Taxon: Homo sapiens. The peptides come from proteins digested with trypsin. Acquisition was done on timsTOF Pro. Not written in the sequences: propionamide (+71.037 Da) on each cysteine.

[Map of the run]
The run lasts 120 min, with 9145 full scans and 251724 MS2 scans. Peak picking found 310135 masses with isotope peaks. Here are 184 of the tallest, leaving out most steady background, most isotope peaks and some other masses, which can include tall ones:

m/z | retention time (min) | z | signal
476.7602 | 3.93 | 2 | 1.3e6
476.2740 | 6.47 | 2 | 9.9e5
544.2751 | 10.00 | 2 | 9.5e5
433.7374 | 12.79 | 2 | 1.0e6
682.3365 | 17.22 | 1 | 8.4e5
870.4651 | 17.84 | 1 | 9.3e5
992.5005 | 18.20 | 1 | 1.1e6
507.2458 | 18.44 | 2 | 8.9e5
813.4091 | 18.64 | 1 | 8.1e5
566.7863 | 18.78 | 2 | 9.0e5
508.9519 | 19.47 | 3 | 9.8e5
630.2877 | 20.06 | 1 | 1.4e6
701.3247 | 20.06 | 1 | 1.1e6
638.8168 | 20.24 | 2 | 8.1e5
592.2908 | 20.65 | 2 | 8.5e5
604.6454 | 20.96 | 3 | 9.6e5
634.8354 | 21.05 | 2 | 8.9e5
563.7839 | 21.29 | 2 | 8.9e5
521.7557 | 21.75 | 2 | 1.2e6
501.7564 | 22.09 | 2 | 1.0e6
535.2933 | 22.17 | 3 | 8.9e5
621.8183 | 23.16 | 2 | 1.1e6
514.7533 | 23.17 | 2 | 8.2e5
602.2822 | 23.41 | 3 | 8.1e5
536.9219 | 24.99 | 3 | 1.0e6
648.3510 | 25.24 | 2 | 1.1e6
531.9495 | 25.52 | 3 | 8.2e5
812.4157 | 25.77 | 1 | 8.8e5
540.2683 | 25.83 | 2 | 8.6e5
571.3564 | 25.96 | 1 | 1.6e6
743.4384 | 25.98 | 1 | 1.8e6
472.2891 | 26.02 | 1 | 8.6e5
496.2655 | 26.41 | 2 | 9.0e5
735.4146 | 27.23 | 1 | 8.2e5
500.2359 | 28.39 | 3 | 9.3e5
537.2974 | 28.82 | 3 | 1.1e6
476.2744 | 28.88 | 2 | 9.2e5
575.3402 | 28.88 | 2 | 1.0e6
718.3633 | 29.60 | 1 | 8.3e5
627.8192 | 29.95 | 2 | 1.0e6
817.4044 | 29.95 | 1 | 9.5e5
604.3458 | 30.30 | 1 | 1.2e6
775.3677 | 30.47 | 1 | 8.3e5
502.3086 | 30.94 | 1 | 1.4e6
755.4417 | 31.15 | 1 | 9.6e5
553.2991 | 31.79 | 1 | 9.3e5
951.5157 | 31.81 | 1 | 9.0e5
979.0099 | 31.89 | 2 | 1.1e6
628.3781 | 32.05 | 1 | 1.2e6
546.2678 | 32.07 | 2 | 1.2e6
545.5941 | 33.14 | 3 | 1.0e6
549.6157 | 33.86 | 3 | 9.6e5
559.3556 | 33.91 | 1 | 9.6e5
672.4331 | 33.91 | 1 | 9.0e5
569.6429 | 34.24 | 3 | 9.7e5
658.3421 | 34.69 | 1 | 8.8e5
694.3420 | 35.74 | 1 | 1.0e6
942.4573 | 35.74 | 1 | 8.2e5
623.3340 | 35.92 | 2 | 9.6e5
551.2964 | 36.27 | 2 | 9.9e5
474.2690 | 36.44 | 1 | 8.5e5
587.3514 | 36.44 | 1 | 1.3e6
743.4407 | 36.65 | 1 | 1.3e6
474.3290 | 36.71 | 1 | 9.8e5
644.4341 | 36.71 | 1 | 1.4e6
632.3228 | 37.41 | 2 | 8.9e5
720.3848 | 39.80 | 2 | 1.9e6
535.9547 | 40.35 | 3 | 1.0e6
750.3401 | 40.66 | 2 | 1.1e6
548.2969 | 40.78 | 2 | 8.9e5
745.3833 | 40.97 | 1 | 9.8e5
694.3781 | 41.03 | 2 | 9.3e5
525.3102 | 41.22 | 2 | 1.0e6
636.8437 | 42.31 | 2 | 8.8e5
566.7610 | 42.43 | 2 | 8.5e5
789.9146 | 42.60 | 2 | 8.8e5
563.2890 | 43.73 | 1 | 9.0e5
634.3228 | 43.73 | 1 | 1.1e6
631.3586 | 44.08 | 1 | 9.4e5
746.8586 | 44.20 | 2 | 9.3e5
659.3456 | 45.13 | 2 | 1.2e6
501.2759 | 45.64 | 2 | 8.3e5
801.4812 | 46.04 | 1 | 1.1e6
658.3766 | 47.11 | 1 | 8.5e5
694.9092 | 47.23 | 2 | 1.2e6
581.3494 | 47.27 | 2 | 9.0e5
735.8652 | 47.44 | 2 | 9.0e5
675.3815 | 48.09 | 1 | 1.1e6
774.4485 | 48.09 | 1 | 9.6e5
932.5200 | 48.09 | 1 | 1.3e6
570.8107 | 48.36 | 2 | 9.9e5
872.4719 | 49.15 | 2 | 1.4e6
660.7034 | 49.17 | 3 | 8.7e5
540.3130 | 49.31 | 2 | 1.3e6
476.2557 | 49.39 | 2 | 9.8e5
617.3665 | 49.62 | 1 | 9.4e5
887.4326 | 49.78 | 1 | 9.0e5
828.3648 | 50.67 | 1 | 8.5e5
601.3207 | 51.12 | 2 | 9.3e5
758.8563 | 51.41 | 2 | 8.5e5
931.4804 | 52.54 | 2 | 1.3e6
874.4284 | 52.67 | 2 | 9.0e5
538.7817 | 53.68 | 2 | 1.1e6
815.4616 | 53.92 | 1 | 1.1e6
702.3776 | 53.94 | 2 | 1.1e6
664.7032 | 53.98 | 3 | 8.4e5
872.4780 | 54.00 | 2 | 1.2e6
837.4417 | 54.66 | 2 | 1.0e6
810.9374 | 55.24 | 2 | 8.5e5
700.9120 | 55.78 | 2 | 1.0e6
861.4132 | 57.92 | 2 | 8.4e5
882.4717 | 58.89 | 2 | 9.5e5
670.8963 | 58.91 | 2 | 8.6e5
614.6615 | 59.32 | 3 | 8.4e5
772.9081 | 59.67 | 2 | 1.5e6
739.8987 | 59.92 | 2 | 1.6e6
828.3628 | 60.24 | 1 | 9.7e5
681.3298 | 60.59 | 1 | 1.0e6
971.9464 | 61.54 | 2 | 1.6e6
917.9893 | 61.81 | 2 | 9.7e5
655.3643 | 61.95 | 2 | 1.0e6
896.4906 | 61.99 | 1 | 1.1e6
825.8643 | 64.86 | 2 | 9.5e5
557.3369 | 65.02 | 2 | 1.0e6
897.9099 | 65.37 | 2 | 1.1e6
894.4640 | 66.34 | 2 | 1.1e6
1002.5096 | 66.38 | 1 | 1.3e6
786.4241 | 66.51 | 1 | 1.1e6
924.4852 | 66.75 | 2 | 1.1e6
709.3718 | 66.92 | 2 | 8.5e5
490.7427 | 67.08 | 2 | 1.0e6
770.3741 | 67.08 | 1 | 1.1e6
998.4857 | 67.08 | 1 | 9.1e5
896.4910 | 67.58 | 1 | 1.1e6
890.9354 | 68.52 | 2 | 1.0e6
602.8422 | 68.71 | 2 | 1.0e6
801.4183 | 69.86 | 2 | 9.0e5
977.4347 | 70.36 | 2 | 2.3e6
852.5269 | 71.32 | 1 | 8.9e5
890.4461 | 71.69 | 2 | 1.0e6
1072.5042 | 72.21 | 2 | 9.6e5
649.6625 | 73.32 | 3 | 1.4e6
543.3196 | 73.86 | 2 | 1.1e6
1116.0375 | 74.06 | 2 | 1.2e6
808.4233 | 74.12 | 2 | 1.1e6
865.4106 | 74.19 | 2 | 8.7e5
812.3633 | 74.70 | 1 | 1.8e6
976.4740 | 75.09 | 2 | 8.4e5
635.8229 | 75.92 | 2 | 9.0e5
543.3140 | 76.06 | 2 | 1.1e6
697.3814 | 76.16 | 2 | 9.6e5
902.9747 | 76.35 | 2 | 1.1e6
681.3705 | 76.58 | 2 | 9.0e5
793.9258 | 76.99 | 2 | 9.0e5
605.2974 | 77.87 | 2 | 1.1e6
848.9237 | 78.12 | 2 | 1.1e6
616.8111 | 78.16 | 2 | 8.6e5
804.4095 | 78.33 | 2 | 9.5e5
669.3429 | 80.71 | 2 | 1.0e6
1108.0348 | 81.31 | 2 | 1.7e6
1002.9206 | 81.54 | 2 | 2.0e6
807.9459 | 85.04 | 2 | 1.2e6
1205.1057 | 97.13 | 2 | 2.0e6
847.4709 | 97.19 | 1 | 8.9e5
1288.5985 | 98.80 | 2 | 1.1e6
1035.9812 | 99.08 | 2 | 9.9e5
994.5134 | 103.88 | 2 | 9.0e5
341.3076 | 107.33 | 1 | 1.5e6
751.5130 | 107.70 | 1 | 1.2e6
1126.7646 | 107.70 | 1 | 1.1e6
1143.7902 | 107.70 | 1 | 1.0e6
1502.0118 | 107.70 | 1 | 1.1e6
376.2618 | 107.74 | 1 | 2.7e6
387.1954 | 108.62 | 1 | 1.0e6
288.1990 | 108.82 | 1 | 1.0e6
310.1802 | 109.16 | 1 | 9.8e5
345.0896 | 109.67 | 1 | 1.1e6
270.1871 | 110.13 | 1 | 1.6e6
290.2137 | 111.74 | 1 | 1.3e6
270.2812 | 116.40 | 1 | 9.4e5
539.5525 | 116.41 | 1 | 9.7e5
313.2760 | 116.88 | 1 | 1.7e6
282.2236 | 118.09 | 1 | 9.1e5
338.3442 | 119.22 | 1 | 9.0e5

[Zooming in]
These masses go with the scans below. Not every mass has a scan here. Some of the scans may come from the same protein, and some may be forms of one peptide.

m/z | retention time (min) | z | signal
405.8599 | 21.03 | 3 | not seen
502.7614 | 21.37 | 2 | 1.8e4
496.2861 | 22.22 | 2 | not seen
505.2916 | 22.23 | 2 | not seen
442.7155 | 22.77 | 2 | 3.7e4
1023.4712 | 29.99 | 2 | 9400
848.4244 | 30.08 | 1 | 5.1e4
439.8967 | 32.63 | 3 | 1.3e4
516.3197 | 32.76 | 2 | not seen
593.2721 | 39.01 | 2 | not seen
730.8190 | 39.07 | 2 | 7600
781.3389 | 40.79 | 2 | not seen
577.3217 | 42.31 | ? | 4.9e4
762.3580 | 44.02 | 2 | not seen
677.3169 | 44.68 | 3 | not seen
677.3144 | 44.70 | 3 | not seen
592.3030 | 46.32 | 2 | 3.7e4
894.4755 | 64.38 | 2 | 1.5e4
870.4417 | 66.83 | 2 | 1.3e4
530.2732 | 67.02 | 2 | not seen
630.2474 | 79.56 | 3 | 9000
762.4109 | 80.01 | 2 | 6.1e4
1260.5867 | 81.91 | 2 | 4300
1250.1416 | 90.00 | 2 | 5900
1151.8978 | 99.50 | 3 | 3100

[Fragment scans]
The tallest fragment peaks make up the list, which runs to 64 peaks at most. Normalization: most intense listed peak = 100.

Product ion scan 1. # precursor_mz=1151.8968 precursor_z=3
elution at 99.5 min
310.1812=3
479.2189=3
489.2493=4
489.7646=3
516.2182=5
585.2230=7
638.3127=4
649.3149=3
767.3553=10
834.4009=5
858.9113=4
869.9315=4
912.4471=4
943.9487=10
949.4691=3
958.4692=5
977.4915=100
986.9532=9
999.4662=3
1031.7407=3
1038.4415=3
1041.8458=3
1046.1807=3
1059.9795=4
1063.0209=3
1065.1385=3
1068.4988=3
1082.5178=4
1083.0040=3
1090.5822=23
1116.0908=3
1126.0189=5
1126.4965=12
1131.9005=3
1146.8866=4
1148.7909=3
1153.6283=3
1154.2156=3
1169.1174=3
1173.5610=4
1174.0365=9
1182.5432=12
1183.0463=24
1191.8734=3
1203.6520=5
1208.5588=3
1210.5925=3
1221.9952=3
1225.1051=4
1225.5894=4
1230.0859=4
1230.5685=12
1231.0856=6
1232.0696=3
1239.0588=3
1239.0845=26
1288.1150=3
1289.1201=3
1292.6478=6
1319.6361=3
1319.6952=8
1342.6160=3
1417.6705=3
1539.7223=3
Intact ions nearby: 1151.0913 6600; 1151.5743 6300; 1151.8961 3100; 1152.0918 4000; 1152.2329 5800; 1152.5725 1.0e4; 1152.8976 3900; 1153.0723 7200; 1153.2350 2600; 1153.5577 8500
Assigned peaks: 310.1812 [y2]; 834.4009 [y14++]; 869.9315 [y15++]; 949.4691 [b16-NH3++]; 1210.5925 [b21++]; 1539.7223 [y13]
Candidate peptides:
1. LFDFFNSRPNLHVQAQFGTLSDYFDALYK [60%]
2. other [40%]
Protein: Alpha-mannosidase 2x (MAN2A2, P49641), if the peptide is right

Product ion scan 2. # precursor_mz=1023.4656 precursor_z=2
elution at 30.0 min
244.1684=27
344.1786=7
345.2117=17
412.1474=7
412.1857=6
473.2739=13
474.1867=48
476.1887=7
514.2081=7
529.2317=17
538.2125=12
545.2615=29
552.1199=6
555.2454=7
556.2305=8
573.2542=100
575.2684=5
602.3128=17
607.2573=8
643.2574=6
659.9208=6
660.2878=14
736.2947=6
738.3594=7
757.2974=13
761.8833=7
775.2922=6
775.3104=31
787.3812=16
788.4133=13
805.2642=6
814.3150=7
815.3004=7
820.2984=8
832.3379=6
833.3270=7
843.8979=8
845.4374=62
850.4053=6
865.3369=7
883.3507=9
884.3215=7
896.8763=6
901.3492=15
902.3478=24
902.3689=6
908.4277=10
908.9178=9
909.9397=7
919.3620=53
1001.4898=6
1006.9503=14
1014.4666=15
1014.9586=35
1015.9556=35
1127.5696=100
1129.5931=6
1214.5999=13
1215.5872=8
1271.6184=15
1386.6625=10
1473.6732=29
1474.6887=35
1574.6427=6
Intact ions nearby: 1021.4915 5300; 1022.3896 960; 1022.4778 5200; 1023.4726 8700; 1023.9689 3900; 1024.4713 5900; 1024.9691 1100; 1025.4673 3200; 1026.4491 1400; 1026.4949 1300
Assigned peaks: 244.1684 [y2]; 345.2117 [y3]; 473.2739 [y4]; 474.1867 [b4]; 555.2454 [b5-H2O]; 556.2305 [b5-NH3]; 573.2542 [b5]; 602.3128 [y5]; 643.2574 [b6-NH3]; 660.2878 [b6]; 757.2974 [b7-H2O]; 775.3104 [b7]; 788.4133 [y7]; 814.3150 [b8-H2O]; 815.3004 [b8-NH3]; 832.3379 [b8]; 843.8979 [y17++]; 845.4374 [y8]; 901.3492 [b9-H2O]; 902.3478 [b9-NH3]; 908.4277 [y18++]; 919.3620 [b9]; 1014.4666 [precursor-H2O++]; 1014.9586 [precursor-NH3++]; 1127.5696 [y11]; 1214.5999 [y12]; 1271.6184 [y13]; 1386.6625 [y14]; 1473.6732 [y15]; 1474.6887 [y15 iso1]
Candidate peptides:
1. TEENVSDGSPNAGSVEQTPK [99%]
Protein: Cyclin-dependent kinase inhibitor 1B (CDKN1B, P46527)

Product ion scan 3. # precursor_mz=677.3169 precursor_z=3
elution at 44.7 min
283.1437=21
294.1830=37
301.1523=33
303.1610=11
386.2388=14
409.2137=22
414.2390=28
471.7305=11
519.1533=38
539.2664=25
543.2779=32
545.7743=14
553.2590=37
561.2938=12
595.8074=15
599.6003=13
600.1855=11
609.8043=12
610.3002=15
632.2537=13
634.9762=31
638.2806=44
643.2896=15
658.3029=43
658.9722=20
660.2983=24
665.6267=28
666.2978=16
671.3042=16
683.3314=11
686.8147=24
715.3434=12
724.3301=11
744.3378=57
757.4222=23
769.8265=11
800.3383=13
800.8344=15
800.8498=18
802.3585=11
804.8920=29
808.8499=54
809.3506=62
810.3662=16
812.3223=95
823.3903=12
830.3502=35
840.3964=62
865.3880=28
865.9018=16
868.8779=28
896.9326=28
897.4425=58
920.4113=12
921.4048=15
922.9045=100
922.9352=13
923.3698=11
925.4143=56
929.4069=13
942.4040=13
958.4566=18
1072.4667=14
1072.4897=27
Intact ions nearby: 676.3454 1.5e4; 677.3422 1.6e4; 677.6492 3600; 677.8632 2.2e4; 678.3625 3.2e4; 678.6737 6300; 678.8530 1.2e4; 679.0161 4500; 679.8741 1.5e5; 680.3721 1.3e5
Assigned peaks: 283.1437 [b3-H2O]; 294.1830 [y2]; 301.1523 [b3]; 386.2388 [a4]; 409.2137 [y3]; 414.2390 [b4]; 519.1533 [int(CNDD)]; 543.2779 [b5]; 553.2590 [b10++]; 609.8043 [b11++]; 610.3002 [b11++ iso1]; 638.2806 [y5]; 658.3029 [b6]; 671.3042 [precursor-H2O+++]; 686.8147 [y11++]; 744.3378 [y12++]; 800.3383 [y13-NH3++]; 800.8344 [y13-NH3++ iso1]; 802.3585 [b14-H2O++]; 808.8499 [y13++]; 809.3506 [y13++ iso1]; 812.3223 [y6]; 830.3502 [b8]; 865.3880 [y14++]; 868.8779 [b15++]; 922.9045 [y15++]; 925.4143 [y7]; 942.4040 [b16++]; 958.4566 [b9]; 1072.4667 [y8]
Candidate peptides:
1. GKDIEDGDKFICNDDFK [99%]
Protein: Cullin-4B (CUL4B, Q13620)

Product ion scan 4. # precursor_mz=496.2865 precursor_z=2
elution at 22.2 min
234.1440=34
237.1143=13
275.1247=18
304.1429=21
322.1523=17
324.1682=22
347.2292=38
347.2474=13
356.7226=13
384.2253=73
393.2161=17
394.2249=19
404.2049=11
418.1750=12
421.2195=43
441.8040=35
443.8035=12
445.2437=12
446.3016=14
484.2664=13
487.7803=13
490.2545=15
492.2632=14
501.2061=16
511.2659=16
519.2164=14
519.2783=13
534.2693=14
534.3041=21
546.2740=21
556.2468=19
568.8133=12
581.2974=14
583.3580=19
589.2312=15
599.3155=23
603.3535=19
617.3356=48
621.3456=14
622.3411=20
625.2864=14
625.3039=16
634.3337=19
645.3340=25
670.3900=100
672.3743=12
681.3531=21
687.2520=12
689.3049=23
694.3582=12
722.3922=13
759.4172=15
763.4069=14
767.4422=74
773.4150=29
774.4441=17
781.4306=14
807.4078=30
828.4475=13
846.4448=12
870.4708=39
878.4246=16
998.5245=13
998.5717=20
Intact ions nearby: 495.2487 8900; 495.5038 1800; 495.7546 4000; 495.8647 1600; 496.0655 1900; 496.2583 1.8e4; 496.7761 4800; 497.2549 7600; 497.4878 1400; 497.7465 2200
Assigned peaks: 234.1440 [y2]; 304.1429 [int(PSH-H2O)]; 322.1523 [int(PSH)]; 324.1682 [int(SHV)]; 347.2292 [y3]; 384.2253 [y7++]; 421.2195 [int(PSHV)]; 446.3016 [y4]; 534.3041 [int(PSHVL)]; 546.2740 [b5]; 583.3580 [y5]; 645.3340 [b6]; 670.3900 [y6]; 767.4422 [y7]
Candidate peptides:
1. (pyro)-EIPSHVLSK [70%]
2. other [30%]
Protein: Elongin-C (ELOC, Q15369), if the peptide is right

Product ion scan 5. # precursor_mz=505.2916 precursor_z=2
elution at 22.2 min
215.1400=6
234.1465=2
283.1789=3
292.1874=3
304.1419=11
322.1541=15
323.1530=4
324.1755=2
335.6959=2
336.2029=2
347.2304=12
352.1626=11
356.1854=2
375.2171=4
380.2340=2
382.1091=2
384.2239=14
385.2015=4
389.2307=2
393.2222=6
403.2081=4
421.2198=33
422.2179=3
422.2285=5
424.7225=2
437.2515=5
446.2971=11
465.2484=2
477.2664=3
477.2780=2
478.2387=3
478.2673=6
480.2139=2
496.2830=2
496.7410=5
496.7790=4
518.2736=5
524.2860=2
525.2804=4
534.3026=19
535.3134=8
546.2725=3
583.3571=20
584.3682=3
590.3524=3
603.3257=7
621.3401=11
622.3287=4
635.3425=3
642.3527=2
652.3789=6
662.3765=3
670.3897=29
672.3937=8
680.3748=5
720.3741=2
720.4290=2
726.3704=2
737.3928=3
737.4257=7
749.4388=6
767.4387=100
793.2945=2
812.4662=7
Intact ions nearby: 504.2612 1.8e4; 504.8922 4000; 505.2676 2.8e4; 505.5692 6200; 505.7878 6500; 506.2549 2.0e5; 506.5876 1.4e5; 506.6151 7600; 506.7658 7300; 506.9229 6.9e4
Assigned peaks: 215.1400 [a2]; 234.1465 [y2]; 283.1789 [y5-H2O++]; 292.1874 [y5++]; 304.1419 [int(PSH-H2O)]; 322.1541 [int(PSH)]; 335.6959 [y6++]; 347.2304 [y3]; 375.2171 [y7-H2O++]; 384.2239 [y7++]; 421.2198 [int(PSHV)]; 437.2515 [int(SHVL)]; 446.2971 [y4]; 496.2830 [precursor-H2O++]; 496.7790 [precursor-NH3++]; 534.3026 [int(PSHVL)]; 546.2725 [b5-H2O]; 583.3571 [y5]; 621.3401 [int(PSHVLS)]; 652.3789 [y6-H2O]; 670.3897 [y6]; 749.4388 [y7-H2O]; 767.4387 [y7]
Candidate peptides:
1. EIPSHVLSK [99%]
Protein: Elongin-C (ELOC, Q15369)

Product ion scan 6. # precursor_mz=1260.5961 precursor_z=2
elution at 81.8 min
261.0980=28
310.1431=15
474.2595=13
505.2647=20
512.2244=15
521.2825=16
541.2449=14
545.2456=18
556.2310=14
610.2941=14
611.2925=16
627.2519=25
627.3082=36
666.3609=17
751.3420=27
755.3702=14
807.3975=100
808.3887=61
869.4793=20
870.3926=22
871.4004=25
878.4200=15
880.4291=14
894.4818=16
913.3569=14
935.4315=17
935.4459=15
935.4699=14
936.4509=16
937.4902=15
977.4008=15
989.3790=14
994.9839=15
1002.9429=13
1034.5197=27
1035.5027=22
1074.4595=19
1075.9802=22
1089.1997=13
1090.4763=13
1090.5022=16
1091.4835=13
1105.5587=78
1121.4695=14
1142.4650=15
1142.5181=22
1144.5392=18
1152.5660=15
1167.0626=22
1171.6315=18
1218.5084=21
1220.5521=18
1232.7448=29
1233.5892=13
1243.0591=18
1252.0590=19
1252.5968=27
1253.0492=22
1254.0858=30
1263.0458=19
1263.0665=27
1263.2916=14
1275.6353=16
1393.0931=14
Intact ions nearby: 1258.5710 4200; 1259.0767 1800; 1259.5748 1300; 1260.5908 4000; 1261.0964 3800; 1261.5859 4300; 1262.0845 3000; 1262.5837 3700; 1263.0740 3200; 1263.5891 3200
Assigned peaks: 610.2941 [b6-NH3]; 627.3082 [b6]; 755.3702 [b7]; 807.3975 [y7]; 870.3926 [b8]; 878.4200 [y8]; 935.4459 [y9]; 936.4509 [y9 iso1]; 1034.5197 [y10]; 1090.4763 [b10]; 1091.4835 [b10 iso1]; 1105.5587 [y11]
Candidate peptides:
1. NIGDINQDGYPDIAVGAPYDDLGK [90%]
Protein: Integrin alpha-6 (ITGA6, P23229)

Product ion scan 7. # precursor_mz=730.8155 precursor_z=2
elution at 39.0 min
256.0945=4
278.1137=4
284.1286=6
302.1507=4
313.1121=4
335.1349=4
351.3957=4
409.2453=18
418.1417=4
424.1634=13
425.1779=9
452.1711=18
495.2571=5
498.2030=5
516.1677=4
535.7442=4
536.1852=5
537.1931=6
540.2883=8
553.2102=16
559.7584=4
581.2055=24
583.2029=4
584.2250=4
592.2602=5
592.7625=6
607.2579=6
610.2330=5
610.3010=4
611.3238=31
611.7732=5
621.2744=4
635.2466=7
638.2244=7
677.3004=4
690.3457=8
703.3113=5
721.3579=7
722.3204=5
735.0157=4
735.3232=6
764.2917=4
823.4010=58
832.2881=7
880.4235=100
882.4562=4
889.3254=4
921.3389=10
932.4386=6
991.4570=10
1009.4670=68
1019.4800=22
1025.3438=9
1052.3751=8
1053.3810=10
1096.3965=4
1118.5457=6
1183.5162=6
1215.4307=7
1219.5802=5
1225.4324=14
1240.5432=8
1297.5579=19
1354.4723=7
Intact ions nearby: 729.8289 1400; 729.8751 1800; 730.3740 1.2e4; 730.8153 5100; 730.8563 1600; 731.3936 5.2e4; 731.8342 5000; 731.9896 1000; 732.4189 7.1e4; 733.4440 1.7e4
Assigned peaks: 278.1137 [b3]; 409.2453 [y3]; 418.1417 [int(GGCE)]; 540.2883 [y4]; 553.2102 [a5]; 581.2055 [b5]; 592.2602 [y10++]; 592.7625 [y10++ iso1]; 610.2330 [a6]; 611.3238 [y5]; 611.7732 [y11-H2O++]; 638.2244 [b6]; 677.3004 [int(PDAMYV)]; 823.4010 [y7]; 832.2881 [b8-H2O]; 880.4235 [y8]; 921.3389 [b9]; 991.4570 [y9-H2O]; 1009.4670 [y9]; 1052.3751 [b10]; 1053.3810 [b10 iso1]; 1183.5162 [y10]; 1215.4307 [b11]; 1240.5432 [y11]; 1297.5579 [y12]
Candidate peptides:
1. YGGCEGPDAMYVK [99%]
Protein: Elongin-C (ELOC, Q15369)

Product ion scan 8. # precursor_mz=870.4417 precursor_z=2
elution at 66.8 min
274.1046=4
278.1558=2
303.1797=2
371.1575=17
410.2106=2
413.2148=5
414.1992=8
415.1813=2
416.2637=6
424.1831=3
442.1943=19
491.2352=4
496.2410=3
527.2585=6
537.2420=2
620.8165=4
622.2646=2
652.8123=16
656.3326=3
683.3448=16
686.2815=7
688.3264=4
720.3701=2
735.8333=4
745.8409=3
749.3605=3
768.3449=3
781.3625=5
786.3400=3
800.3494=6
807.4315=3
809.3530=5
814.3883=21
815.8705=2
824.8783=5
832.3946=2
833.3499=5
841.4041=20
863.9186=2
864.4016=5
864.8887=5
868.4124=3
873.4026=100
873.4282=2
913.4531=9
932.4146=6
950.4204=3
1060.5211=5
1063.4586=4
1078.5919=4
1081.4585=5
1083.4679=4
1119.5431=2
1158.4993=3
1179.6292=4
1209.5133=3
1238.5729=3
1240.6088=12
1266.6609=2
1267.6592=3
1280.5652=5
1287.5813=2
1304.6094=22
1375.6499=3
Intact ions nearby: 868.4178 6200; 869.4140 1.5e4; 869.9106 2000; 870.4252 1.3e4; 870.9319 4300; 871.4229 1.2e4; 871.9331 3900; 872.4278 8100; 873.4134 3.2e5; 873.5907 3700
Assigned peaks: 303.1797 [y2]; 416.2637 [y3]; 807.4315 [y6]; 1078.5919 [y9]; 1179.6292 [y10]; 1266.6609 [y11]; 1267.6592 [y11 iso1]
Candidate peptides:
1. VAECSTGTLDYILQR [90%]
Protein: Alpha-ketoglutarate-dependent dioxygenase FTO (FTO, Q9C0B1)
Likely interfering peptide: IFTVAQMDDNSIQMK [z=2] - 720.3701 [y6]; 950.4204 [y8]; 1081.4585 [y9]; 1280.5652 [y11]

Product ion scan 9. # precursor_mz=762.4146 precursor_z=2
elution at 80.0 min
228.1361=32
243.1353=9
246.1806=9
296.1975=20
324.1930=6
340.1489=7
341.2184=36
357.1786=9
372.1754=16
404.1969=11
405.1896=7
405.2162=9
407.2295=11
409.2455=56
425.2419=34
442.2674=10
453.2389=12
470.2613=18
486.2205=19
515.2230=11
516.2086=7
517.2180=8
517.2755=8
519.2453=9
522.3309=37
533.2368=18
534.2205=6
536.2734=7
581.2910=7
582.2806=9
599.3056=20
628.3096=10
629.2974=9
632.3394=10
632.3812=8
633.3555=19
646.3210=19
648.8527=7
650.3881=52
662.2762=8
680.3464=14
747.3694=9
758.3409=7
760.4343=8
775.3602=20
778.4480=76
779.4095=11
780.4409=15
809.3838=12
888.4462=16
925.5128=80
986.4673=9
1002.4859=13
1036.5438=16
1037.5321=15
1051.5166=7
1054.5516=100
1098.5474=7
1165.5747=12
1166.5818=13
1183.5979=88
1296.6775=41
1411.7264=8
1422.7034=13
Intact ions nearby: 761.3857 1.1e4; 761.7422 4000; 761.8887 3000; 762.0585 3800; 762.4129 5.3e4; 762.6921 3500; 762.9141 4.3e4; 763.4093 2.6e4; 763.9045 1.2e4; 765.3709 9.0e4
Assigned peaks: 228.1361 [b2]; 243.1353 [int(LE)]; 246.1806 [y2]; 324.1930 [b3-NH3]; 341.2184 [b3]; 357.1786 [int(NLE)]; 372.1754 [int(LEE)]; 405.2162 [int(QLY)]; 409.2455 [y3]; 442.2674 [a4]; 453.2389 [b4-NH3]; 470.2613 [b4]; 486.2205 [int(NLEE)]; 517.2755 [int(FQQL)]; 519.2453 [int(LEEF)]; 522.3309 [y4]; 533.2368 [int(EFQQ)]; 534.2205 [int(EEFQ)]; 581.2910 [b5-H2O]; 582.2806 [b5-NH3]; 599.3056 [b5]; 633.3555 [y5-NH3]; 648.8527 [y10++]; 650.3881 [y5]; 778.4480 [y6]; 925.5128 [y7]; 1002.4859 [b8]; 1036.5438 [y8-H2O]; 1037.5321 [y8-NH3]; 1054.5516 [y8]; 1098.5474 [b9-NH3]; 1165.5747 [y9-H2O]; 1166.5818 [y9-NH3]; 1183.5979 [y9]; 1296.6775 [y10]
Candidate peptides:
1. LNLEEFQQLYVK [99%]
Protein: Visinin-like protein 1 (VSNL1, P62760)

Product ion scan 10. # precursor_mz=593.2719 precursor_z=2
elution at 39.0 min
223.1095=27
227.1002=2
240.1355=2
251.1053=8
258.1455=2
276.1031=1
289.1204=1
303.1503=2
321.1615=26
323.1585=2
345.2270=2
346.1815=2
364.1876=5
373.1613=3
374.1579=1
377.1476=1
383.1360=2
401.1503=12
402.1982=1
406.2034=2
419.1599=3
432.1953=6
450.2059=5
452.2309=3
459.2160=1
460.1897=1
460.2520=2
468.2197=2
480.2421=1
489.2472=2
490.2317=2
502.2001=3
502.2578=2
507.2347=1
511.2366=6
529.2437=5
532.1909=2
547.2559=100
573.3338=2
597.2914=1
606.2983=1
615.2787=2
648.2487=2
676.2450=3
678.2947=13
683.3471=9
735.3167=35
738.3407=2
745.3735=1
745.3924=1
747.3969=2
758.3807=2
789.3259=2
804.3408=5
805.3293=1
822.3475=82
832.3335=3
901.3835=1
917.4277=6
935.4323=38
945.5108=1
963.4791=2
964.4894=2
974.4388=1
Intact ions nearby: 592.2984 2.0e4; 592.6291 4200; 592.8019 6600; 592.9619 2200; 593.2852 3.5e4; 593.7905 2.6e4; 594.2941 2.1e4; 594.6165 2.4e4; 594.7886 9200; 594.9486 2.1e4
Assigned peaks: 223.1095 [a2]; 240.1355 [int(LSG-H2O)]; 251.1053 [b2]; 258.1455 [int(LSG)]; 276.1031 [int(SGM)]; 303.1503 [y2-H2O]; 321.1615 [y2]; 346.1815 [b3-H2O]; 364.1876 [b3]; 383.1360 [int(PEC-H2O)]; 401.1503 [int(PEC)]; 432.1953 [y3-H2O]; 450.2059 [y3]; 459.2160 [y8-H2O++]; 468.2197 [y8++]; 490.2317 [b5-H2O]; 529.2437 [y4-H2O]; 532.1909 [int(MPEC)]; 547.2559 [y4]; 678.2947 [y5]; 735.3167 [y6]; 804.3408 [y7-H2O]; 805.3293 [y7-NH3]; 822.3475 [y7]; 917.4277 [y8-H2O]; 935.4323 [y8]
Candidate peptides:
1. SYLSGMPECK [99%]
Protein: AP-2 complex subunit mu (AP2M1, Q96CW1)

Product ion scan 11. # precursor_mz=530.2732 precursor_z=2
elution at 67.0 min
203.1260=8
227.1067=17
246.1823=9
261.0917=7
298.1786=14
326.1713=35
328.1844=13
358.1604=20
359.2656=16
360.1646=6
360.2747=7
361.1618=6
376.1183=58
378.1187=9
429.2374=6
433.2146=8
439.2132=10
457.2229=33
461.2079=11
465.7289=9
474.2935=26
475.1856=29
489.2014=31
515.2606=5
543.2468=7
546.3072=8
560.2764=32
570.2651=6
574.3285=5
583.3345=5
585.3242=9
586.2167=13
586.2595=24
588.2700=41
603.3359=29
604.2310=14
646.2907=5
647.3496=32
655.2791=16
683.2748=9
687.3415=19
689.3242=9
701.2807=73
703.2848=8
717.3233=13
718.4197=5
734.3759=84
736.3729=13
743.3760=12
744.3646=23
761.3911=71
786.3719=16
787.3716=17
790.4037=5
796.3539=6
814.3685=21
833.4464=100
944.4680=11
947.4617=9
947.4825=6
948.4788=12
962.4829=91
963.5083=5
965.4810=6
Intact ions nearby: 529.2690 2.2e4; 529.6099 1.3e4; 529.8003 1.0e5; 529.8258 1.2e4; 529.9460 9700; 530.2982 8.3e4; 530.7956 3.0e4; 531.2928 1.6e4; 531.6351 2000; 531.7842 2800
Assigned peaks: 227.1067 [b2]; 246.1823 [y2]; 261.0917 [int(ME)]; 298.1786 [a3]; 326.1713 [b3]; 358.1604 [int(EDL)]; 359.2656 [y3]; 376.1183 [int(MED)]; 474.2935 [y4]; 475.1856 [int(VMED)]; 489.2014 [int(EVME)]; 585.3242 [y5-H2O]; 586.2595 [b5]; 603.3359 [y5]; 683.2748 [b6-H2O]; 701.2807 [b6]; 734.3759 [y6]; 786.3719 [a7]; 796.3539 [b7-H2O]; 814.3685 [b7]; 833.4464 [y7]; 944.4680 [y8-H2O]; 962.4829 [y8]
Candidate peptides:
1. PEVMEDLVK [99%]
Protein: Visinin-like protein 1 (VSNL1, P62760)

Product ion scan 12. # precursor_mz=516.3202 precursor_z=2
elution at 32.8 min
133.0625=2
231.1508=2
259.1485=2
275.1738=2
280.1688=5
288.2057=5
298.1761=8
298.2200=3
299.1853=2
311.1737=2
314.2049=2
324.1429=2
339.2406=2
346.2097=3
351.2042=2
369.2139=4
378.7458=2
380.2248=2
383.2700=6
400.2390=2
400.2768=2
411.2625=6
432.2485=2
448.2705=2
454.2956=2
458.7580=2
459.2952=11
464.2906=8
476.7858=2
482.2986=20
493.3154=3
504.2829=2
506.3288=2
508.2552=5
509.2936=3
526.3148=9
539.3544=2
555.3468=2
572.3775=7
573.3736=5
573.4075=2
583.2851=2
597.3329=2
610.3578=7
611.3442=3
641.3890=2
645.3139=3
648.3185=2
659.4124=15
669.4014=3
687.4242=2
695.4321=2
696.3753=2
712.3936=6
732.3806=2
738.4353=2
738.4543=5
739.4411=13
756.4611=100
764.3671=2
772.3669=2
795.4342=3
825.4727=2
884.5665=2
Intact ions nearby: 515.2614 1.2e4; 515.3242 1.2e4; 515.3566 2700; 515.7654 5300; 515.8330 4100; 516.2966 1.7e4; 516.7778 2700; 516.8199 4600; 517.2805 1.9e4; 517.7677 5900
Assigned peaks: 259.1485 [b2-NH3]; 275.1738 [y2]; 280.1688 [int(PSL-H2O)]; 298.1761 [int(PSL)]; 346.2097 [y3]; 411.2625 [int(PSLL)]; 459.2952 [y4]; 482.2986 [int(PSLLA)]; 555.3468 [y5-NH3]; 572.3775 [y5]; 610.3578 [int(PSLLAQ)]; 641.3890 [y6-H2O]; 659.4124 [y6]; 669.4014 [b6-NH3]; 738.4543 [y7-H2O]; 739.4411 [b7-H2O]; 756.4611 [y7]; 884.5665 [y8]
Candidate peptides:
1. FKPSLLAQK [99%]
Protein: AP-2 complex subunit mu (AP2M1, Q96CW1)

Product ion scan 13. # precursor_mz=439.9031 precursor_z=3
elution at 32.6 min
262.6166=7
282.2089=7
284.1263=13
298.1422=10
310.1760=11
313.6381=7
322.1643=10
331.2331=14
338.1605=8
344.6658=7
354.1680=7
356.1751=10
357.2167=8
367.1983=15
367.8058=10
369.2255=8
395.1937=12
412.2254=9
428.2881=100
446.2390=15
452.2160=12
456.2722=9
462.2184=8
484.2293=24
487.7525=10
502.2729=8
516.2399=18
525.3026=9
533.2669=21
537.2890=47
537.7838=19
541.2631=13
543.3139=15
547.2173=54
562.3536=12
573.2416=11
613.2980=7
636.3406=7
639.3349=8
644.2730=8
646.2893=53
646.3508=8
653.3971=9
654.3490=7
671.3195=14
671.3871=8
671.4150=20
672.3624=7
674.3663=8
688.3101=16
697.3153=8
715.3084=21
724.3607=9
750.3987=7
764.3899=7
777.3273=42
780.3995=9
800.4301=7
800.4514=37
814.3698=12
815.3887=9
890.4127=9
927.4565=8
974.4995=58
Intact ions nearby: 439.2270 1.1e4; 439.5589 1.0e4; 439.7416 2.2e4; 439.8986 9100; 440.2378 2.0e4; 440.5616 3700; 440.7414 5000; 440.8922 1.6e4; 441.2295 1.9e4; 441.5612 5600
Assigned peaks: 284.1263 [int(DPA)]; 331.2331 [y3]; 428.2881 [y4]; 487.7525 [y8++]; 525.3026 [y5-H2O]; 537.2890 [y9++]; 543.3139 [y5]; 547.2173 [int(CEKD)]; 653.3971 [y6-H2O]; 671.4150 [y6]; 800.4514 [y7]; 890.4127 [b7]; 974.4995 [y8]
Candidate peptides:
1. IMVCEKDPALK [99%]
Protein: Ciliary neurotrophic factor receptor subunit alpha (CNTFR, P26992)

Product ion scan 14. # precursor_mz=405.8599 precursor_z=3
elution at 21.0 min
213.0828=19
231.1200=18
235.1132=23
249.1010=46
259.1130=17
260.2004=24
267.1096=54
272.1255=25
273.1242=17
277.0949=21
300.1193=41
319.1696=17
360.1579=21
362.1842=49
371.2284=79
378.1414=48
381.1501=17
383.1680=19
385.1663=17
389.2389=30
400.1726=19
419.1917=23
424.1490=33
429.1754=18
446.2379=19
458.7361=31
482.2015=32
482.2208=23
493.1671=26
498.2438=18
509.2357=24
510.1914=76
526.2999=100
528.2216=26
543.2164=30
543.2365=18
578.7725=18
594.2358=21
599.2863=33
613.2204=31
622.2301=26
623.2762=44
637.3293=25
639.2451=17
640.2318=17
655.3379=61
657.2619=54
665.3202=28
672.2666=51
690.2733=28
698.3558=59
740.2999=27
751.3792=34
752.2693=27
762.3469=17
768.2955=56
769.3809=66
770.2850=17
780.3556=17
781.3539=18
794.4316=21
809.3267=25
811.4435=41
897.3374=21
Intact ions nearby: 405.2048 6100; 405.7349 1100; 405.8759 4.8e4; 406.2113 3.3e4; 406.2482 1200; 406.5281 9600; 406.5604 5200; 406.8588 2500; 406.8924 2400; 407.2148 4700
Assigned peaks: no assignments
Candidate peptides: no reliable match

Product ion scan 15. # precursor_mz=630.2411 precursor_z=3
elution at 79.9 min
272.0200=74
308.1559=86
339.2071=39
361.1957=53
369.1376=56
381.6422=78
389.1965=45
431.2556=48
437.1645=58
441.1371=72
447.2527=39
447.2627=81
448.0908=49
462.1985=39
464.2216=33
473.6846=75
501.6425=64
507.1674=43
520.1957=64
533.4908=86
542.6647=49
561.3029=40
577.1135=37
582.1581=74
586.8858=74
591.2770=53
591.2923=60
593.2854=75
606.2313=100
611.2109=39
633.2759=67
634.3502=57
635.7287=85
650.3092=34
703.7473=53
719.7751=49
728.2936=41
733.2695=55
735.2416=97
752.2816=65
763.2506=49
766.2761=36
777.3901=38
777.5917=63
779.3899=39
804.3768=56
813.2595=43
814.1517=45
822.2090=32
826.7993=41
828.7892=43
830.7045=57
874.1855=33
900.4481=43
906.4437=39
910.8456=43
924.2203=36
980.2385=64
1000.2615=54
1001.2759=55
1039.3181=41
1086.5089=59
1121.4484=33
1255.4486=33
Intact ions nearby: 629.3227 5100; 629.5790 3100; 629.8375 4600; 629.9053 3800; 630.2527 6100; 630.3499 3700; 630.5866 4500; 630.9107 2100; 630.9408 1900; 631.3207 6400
Assigned peaks: 462.1985 [y7-H2O++]; 520.1957 [y8-NH3++]; 766.2761 [y13++]
Candidate peptides:
1. IEDDMDGGDWSFCDGR [60%]
2. other [40%]
Protein: Integrin alpha-6 (ITGA6, P23229), if the peptide is right

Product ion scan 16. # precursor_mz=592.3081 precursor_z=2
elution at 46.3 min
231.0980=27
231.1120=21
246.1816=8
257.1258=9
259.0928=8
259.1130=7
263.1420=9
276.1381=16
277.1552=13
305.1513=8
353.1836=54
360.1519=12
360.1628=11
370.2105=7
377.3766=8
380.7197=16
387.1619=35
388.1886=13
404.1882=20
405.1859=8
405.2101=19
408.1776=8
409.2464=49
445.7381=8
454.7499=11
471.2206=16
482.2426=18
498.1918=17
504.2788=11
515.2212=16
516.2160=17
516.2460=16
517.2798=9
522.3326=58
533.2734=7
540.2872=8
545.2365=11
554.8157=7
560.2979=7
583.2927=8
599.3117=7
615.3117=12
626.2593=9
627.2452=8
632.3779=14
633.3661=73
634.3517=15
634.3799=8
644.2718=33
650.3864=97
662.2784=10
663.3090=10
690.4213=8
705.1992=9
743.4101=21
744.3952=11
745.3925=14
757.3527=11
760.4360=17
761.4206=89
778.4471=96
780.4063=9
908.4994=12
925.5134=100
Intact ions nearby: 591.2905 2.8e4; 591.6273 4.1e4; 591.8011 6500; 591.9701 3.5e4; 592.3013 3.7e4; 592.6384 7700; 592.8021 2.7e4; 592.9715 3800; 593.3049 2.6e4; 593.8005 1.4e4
Relative to scan 9, the neutral mass is about 340.21 Da lighter. Recurring here: that scan's y2, y3, y4, y5, y6 and y7. Moved by the same mass: that scan's b5 to 259.0928 (b2 here), b8 to 662.2784 (b5 here).
Assigned peaks: 231.0980 [a2]; 246.1816 [y2]; 257.1258 [int(QQ)]; 259.0928 [b2]; 277.1552 [int(LY)]; 370.2105 [int(QQL)]; 409.2464 [y3]; 454.7499 [y7-NH3++]; 504.2788 [int(QLYV)]; 517.2798 [int(FQQL)]; 522.3326 [y4]; 533.2734 [int(QQLY)]; 583.2927 [precursor-H2O++]; 633.3661 [y5-NH3]; 644.2718 [b5-H2O]; 650.3864 [y5]; 662.2784 [b5]; 757.3527 [b6-H2O]; 761.4206 [y6-NH3]; 778.4471 [y6]; 925.5134 [y7]
Candidate peptides:
1. EEFQQLYVK [99%]
Protein: Visinin-like protein 1 (VSNL1, P62760)

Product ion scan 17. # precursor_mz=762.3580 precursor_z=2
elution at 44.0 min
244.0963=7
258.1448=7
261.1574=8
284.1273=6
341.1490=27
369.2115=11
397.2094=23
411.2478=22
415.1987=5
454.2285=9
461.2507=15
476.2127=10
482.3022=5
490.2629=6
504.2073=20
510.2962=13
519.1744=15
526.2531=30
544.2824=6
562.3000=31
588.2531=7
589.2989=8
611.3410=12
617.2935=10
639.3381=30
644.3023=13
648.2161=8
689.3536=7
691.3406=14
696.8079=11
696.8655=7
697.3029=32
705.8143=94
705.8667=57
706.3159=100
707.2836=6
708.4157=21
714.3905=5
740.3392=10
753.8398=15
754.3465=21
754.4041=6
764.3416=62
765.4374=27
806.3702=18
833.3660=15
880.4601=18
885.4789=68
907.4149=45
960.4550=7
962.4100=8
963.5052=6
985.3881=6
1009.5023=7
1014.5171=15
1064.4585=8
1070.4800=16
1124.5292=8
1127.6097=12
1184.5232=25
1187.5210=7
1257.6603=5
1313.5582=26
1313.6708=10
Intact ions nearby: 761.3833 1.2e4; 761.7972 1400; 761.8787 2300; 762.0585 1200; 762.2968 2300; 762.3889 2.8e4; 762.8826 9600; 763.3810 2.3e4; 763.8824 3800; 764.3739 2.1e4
Assigned peaks: 258.1448 [y2-NH3]; 454.2285 [b4]; 461.2507 [y3]; 504.2073 [int(PENY)]; 544.2824 [y4-H2O]; 562.3000 [y4]; 589.2989 [a5]; 617.2935 [b5]; 691.3406 [y5]; 696.8079 [y11-H2O++]; 697.3029 [y11-NH3++]; 705.8143 [y11++]; 706.3159 [y11++ iso1]; 753.8398 [precursor-NH3++]; 754.3465 [precursor-NH3++ iso1]; 806.3702 [y6]; 833.3660 [b7]; 907.4149 [y7]; 962.4100 [b8]; 1070.4800 [y8]; 1184.5232 [y9]; 1313.5582 [y10]
Candidate peptides:
1. LPENYTDETWQK [99%]
Protein: Cullin-4B (CUL4B, Q13620)

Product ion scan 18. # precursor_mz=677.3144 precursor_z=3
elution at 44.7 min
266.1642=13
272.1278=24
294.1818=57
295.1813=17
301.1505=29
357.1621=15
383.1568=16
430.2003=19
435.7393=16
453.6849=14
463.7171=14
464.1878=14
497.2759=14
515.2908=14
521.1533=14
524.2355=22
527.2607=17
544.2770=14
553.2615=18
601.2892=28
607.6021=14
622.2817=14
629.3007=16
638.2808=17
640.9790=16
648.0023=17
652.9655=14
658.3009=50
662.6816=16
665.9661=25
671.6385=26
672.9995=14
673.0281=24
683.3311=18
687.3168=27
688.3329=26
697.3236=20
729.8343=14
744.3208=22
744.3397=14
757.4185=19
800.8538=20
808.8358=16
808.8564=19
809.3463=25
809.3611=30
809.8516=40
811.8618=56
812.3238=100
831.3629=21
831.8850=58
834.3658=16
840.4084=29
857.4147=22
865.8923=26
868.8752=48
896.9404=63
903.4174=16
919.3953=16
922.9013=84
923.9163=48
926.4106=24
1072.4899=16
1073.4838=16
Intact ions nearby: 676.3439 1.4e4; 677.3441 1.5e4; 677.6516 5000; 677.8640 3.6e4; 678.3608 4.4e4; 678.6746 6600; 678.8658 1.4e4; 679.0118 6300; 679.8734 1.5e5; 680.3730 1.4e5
Same precursor as scan 3 and at about the same time. The peaks in common include scan 3's b15++, y2, y5, y6, y8, y12++, y13++ and y15++.
Assigned peaks: 294.1818 [y2]; 301.1505 [b3]; 524.2355 [y4]; 553.2615 [b10++]; 601.2892 [b11-NH3++]; 638.2808 [y5]; 658.3009 [b6]; 671.6385 [precursor-NH3+++]; 697.3236 [b7-H2O]; 744.3208 [y12++]; 808.8564 [y13++]; 809.3611 [y13++ iso1]; 812.3238 [y6]; 868.8752 [b15++]; 922.9013 [y15++]; 1072.4899 [y8]; 1073.4838 [y8 iso1]
Candidate peptides:
1. GKDIEDGDKFICNDDFK [99%]
Protein: Cullin-4B (CUL4B, Q13620)

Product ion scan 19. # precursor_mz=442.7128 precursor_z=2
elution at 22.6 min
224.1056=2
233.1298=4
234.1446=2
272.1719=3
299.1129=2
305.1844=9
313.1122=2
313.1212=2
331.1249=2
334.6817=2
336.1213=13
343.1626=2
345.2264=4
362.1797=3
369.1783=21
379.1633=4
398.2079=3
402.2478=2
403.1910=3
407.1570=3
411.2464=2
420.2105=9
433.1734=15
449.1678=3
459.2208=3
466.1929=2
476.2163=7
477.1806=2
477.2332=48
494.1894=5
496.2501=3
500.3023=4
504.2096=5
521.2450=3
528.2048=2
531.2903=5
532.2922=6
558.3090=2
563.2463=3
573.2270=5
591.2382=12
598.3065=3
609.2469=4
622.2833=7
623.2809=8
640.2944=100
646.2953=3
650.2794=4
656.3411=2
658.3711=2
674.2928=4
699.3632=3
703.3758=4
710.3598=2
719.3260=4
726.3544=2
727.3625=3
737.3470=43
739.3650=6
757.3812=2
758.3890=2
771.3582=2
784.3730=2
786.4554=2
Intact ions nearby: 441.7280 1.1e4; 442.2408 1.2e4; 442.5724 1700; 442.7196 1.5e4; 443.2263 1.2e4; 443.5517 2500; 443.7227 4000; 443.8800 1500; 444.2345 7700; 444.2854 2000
Assigned peaks: 234.1446 [y2]; 305.1844 [y3]; 331.1249 [int(GDAS)]; 336.1213 [int(YGD)]; 369.1783 [y7++]; 407.1570 [int(YGDA)]; 420.2105 [y4]; 433.1734 [int(PYGD)]; 459.2208 [y5-H2O]; 477.2332 [y5]; 504.2096 [int(PYGDA)]; 622.2833 [y6-H2O]; 640.2944 [y6]; 719.3260 [y7-H2O]; 737.3470 [y7]
Candidate peptides:
1. FPYGDASK [99%]
Protein: Visinin-like protein 1 (VSNL1, P62760) (or a close relative)

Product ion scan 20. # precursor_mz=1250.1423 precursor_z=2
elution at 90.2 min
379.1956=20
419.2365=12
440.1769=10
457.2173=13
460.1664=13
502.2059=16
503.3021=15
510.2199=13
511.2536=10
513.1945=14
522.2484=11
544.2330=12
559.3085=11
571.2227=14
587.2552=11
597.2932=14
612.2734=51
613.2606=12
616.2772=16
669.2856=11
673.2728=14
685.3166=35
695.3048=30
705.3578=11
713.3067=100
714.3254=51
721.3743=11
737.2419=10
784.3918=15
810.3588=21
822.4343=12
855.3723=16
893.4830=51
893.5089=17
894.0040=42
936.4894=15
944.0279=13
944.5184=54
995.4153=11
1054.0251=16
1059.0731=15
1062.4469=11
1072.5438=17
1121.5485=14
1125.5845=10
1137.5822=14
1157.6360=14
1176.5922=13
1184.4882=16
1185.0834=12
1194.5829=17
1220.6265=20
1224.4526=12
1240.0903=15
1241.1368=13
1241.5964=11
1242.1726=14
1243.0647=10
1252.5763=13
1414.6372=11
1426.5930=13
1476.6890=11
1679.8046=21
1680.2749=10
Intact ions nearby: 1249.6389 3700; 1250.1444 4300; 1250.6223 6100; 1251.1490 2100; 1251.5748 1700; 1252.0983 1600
Assigned peaks: no assignments
Candidate peptides: no reliable match

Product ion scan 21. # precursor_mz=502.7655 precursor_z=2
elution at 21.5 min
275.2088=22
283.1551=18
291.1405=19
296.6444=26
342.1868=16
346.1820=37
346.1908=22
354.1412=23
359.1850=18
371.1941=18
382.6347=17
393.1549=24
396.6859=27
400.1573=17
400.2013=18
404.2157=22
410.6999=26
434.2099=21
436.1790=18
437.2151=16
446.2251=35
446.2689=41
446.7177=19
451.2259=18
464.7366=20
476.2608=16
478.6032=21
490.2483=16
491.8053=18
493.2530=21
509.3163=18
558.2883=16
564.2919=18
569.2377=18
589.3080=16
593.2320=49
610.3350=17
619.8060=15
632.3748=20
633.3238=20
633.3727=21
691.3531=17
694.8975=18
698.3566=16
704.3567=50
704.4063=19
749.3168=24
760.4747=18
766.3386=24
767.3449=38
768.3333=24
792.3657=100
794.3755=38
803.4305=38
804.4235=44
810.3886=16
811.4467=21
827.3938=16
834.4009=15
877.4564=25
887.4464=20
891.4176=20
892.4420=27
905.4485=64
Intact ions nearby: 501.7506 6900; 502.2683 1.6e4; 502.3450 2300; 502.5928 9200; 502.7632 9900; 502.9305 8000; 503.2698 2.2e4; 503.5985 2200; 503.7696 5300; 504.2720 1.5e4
Assigned peaks: no assignments
Candidate peptides: no confident match

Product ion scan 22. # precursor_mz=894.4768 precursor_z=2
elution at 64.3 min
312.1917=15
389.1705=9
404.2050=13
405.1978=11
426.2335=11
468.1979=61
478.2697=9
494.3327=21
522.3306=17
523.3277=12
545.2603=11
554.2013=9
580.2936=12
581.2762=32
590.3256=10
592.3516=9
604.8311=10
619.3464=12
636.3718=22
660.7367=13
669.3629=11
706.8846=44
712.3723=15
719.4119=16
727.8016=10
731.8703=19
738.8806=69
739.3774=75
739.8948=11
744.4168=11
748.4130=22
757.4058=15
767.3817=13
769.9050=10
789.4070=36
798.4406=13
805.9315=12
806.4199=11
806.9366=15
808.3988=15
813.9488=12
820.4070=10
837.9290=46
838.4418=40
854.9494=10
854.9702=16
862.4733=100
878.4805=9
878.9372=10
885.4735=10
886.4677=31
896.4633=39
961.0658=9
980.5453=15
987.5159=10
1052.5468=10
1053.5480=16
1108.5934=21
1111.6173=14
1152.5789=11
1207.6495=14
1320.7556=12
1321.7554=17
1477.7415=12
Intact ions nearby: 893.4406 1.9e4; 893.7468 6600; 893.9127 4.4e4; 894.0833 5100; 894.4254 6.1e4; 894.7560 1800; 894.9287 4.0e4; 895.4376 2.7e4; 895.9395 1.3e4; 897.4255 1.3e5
Assigned peaks: 312.1917 [b3]; 426.2335 [int(TPLN)]; 468.1979 [y3]; 494.3327 [a5]; 522.3306 [b5]; 581.2762 [y4]; 619.3464 [b6-NH3]; 636.3718 [b6]; 706.8846 [y13-CH4SO++]; 719.4119 [b7-H2O]; 738.8806 [y13++]; 739.3774 [y13++ iso1]; 757.4058 [y14-CH4SO++]; 789.4070 [y14++]; 805.9315 [y15-CH4SO++]; 808.3988 [y6]; 837.9290 [y15++]; 862.4733 [precursor-CH4SO++]; 885.4735 [precursor-H2O++]; 980.5453 [b10]; 1108.5934 [b11]; 1152.5789 [y10]; 1207.6495 [b12]; 1320.7556 [b13]; 1321.7554 [b13 iso1]
Candidate peptides:
1. IPTPLNTSGVQVICM(ox)K [99%]
Protein: AP-2 complex subunit mu (AP2M1, Q96CW1)

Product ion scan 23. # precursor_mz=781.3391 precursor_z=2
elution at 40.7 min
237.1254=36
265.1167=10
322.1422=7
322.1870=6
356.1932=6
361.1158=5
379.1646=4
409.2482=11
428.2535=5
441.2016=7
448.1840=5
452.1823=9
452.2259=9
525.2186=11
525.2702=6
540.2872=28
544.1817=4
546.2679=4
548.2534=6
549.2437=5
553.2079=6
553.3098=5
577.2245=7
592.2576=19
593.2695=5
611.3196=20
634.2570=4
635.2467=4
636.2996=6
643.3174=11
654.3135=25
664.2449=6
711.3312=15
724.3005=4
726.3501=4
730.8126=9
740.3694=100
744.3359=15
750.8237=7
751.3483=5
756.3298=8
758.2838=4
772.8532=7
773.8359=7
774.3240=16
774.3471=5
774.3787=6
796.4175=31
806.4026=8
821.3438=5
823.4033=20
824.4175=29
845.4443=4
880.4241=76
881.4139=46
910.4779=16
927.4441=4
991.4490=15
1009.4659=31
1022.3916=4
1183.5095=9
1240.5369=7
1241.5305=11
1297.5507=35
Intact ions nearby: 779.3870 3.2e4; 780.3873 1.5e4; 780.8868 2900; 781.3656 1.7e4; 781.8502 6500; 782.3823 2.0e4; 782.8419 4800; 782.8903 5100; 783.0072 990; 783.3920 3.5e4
Relative to scan 7, this peptide measures about 101.05 Da heavier. The peaks in common include that scan's y5, y7, y8, y9, y10, y10++, y11 and y12. Shifted by that mass: that scan's b3 to 379.1646 (b4 here), b9 to 1022.3916 (b10 here).
Assigned peaks: 237.1254 [a2]; 265.1167 [b2]; 322.1422 [b3]; 361.1158 [int(GCE)]; 379.1646 [b4]; 409.2482 [y3]; 540.2872 [y4]; 553.2079 [b5]; 592.2576 [y10++]; 611.3196 [y5]; 664.2449 [b6-H2O]; 726.3501 [y6]; 730.8126 [y13++]; 823.4033 [y7]; 880.4241 [y8]; 991.4490 [y9-H2O]; 1009.4659 [y9]; 1022.3916 [b10]; 1183.5095 [y10]; 1240.5369 [y11]; 1297.5507 [y12]
Candidate peptides:
1. TYGGCEGPDAMYVK [99%]
Protein: Elongin-C (ELOC, Q15369)

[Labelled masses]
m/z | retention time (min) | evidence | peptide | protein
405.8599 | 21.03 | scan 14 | unassigned | -
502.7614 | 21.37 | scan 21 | unassigned | -
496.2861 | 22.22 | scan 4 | (pyro)-EIPSHVLSK (uncertain) | ELOC, if the peptide is right
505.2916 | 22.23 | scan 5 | EIPSHVLSK | ELOC
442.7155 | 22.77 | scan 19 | FPYGDASK | VSNL1 (or a close relative)
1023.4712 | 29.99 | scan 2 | TEENVSDGSPNAGSVEQTPK | CDKN1B
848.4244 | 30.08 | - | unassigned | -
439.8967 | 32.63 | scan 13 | IMVCEKDPALK | CNTFR
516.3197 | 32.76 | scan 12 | FKPSLLAQK | AP2M1
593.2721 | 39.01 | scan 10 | SYLSGMPECK | AP2M1
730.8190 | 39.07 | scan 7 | YGGCEGPDAMYVK | ELOC
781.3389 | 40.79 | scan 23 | TYGGCEGPDAMYVK | ELOC
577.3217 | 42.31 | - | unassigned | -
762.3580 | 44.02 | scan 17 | LPENYTDETWQK | CUL4B
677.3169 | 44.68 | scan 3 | GKDIEDGDKFICNDDFK | CUL4B
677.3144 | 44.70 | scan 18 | GKDIEDGDKFICNDDFK | CUL4B
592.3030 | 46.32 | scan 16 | EEFQQLYVK | VSNL1
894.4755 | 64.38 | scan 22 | IPTPLNTSGVQVICM(ox)K | AP2M1
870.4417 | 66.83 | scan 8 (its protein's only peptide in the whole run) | VAECSTGTLDYILQR | FTO (rests on one peptide)
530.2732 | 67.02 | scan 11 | PEVMEDLVK | VSNL1
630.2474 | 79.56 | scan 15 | IEDDMDGGDWSFCDGR (uncertain) | ITGA6, if the peptide is right
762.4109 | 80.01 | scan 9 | LNLEEFQQLYVK | VSNL1
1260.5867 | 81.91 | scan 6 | NIGDINQDGYPDIAVGAPYDDLGK | ITGA6
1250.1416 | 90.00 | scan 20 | unassigned | -
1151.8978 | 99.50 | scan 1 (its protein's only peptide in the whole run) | LFDFFNSRPNLHVQAQFGTLSDYFDALYK (uncertain) | MAN2A2, if the peptide is right (rests on one peptide)

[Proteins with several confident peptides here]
- Scans 3, 17 and 18: 2 peptides of Cullin-4B (CUL4B, Q13620). These scans cover residues 208-219 and 799-815 of its 913 residues.
- Scans 5, 7 and 23: 3 peptides of Elongin-C (ELOC, Q15369). These scans cover residues 7-20 and 64-72 of its 112 residues. Scan 4 may belong here too.
- Scans 9, 11, 16 and 19: 4 peptides of Visinin-like protein 1 (VSNL1, P62760). These scans cover residues 10-18, 43-54 and 56-63 of its 191 residues. 1 of the peptides could also come from a close relative.
- Scans 10, 12 and 22: 3 peptides of AP-2 complex subunit mu (AP2M1, Q96CW1). These scans cover residues 204-213, 311-319 and 324-339 of its 435 residues.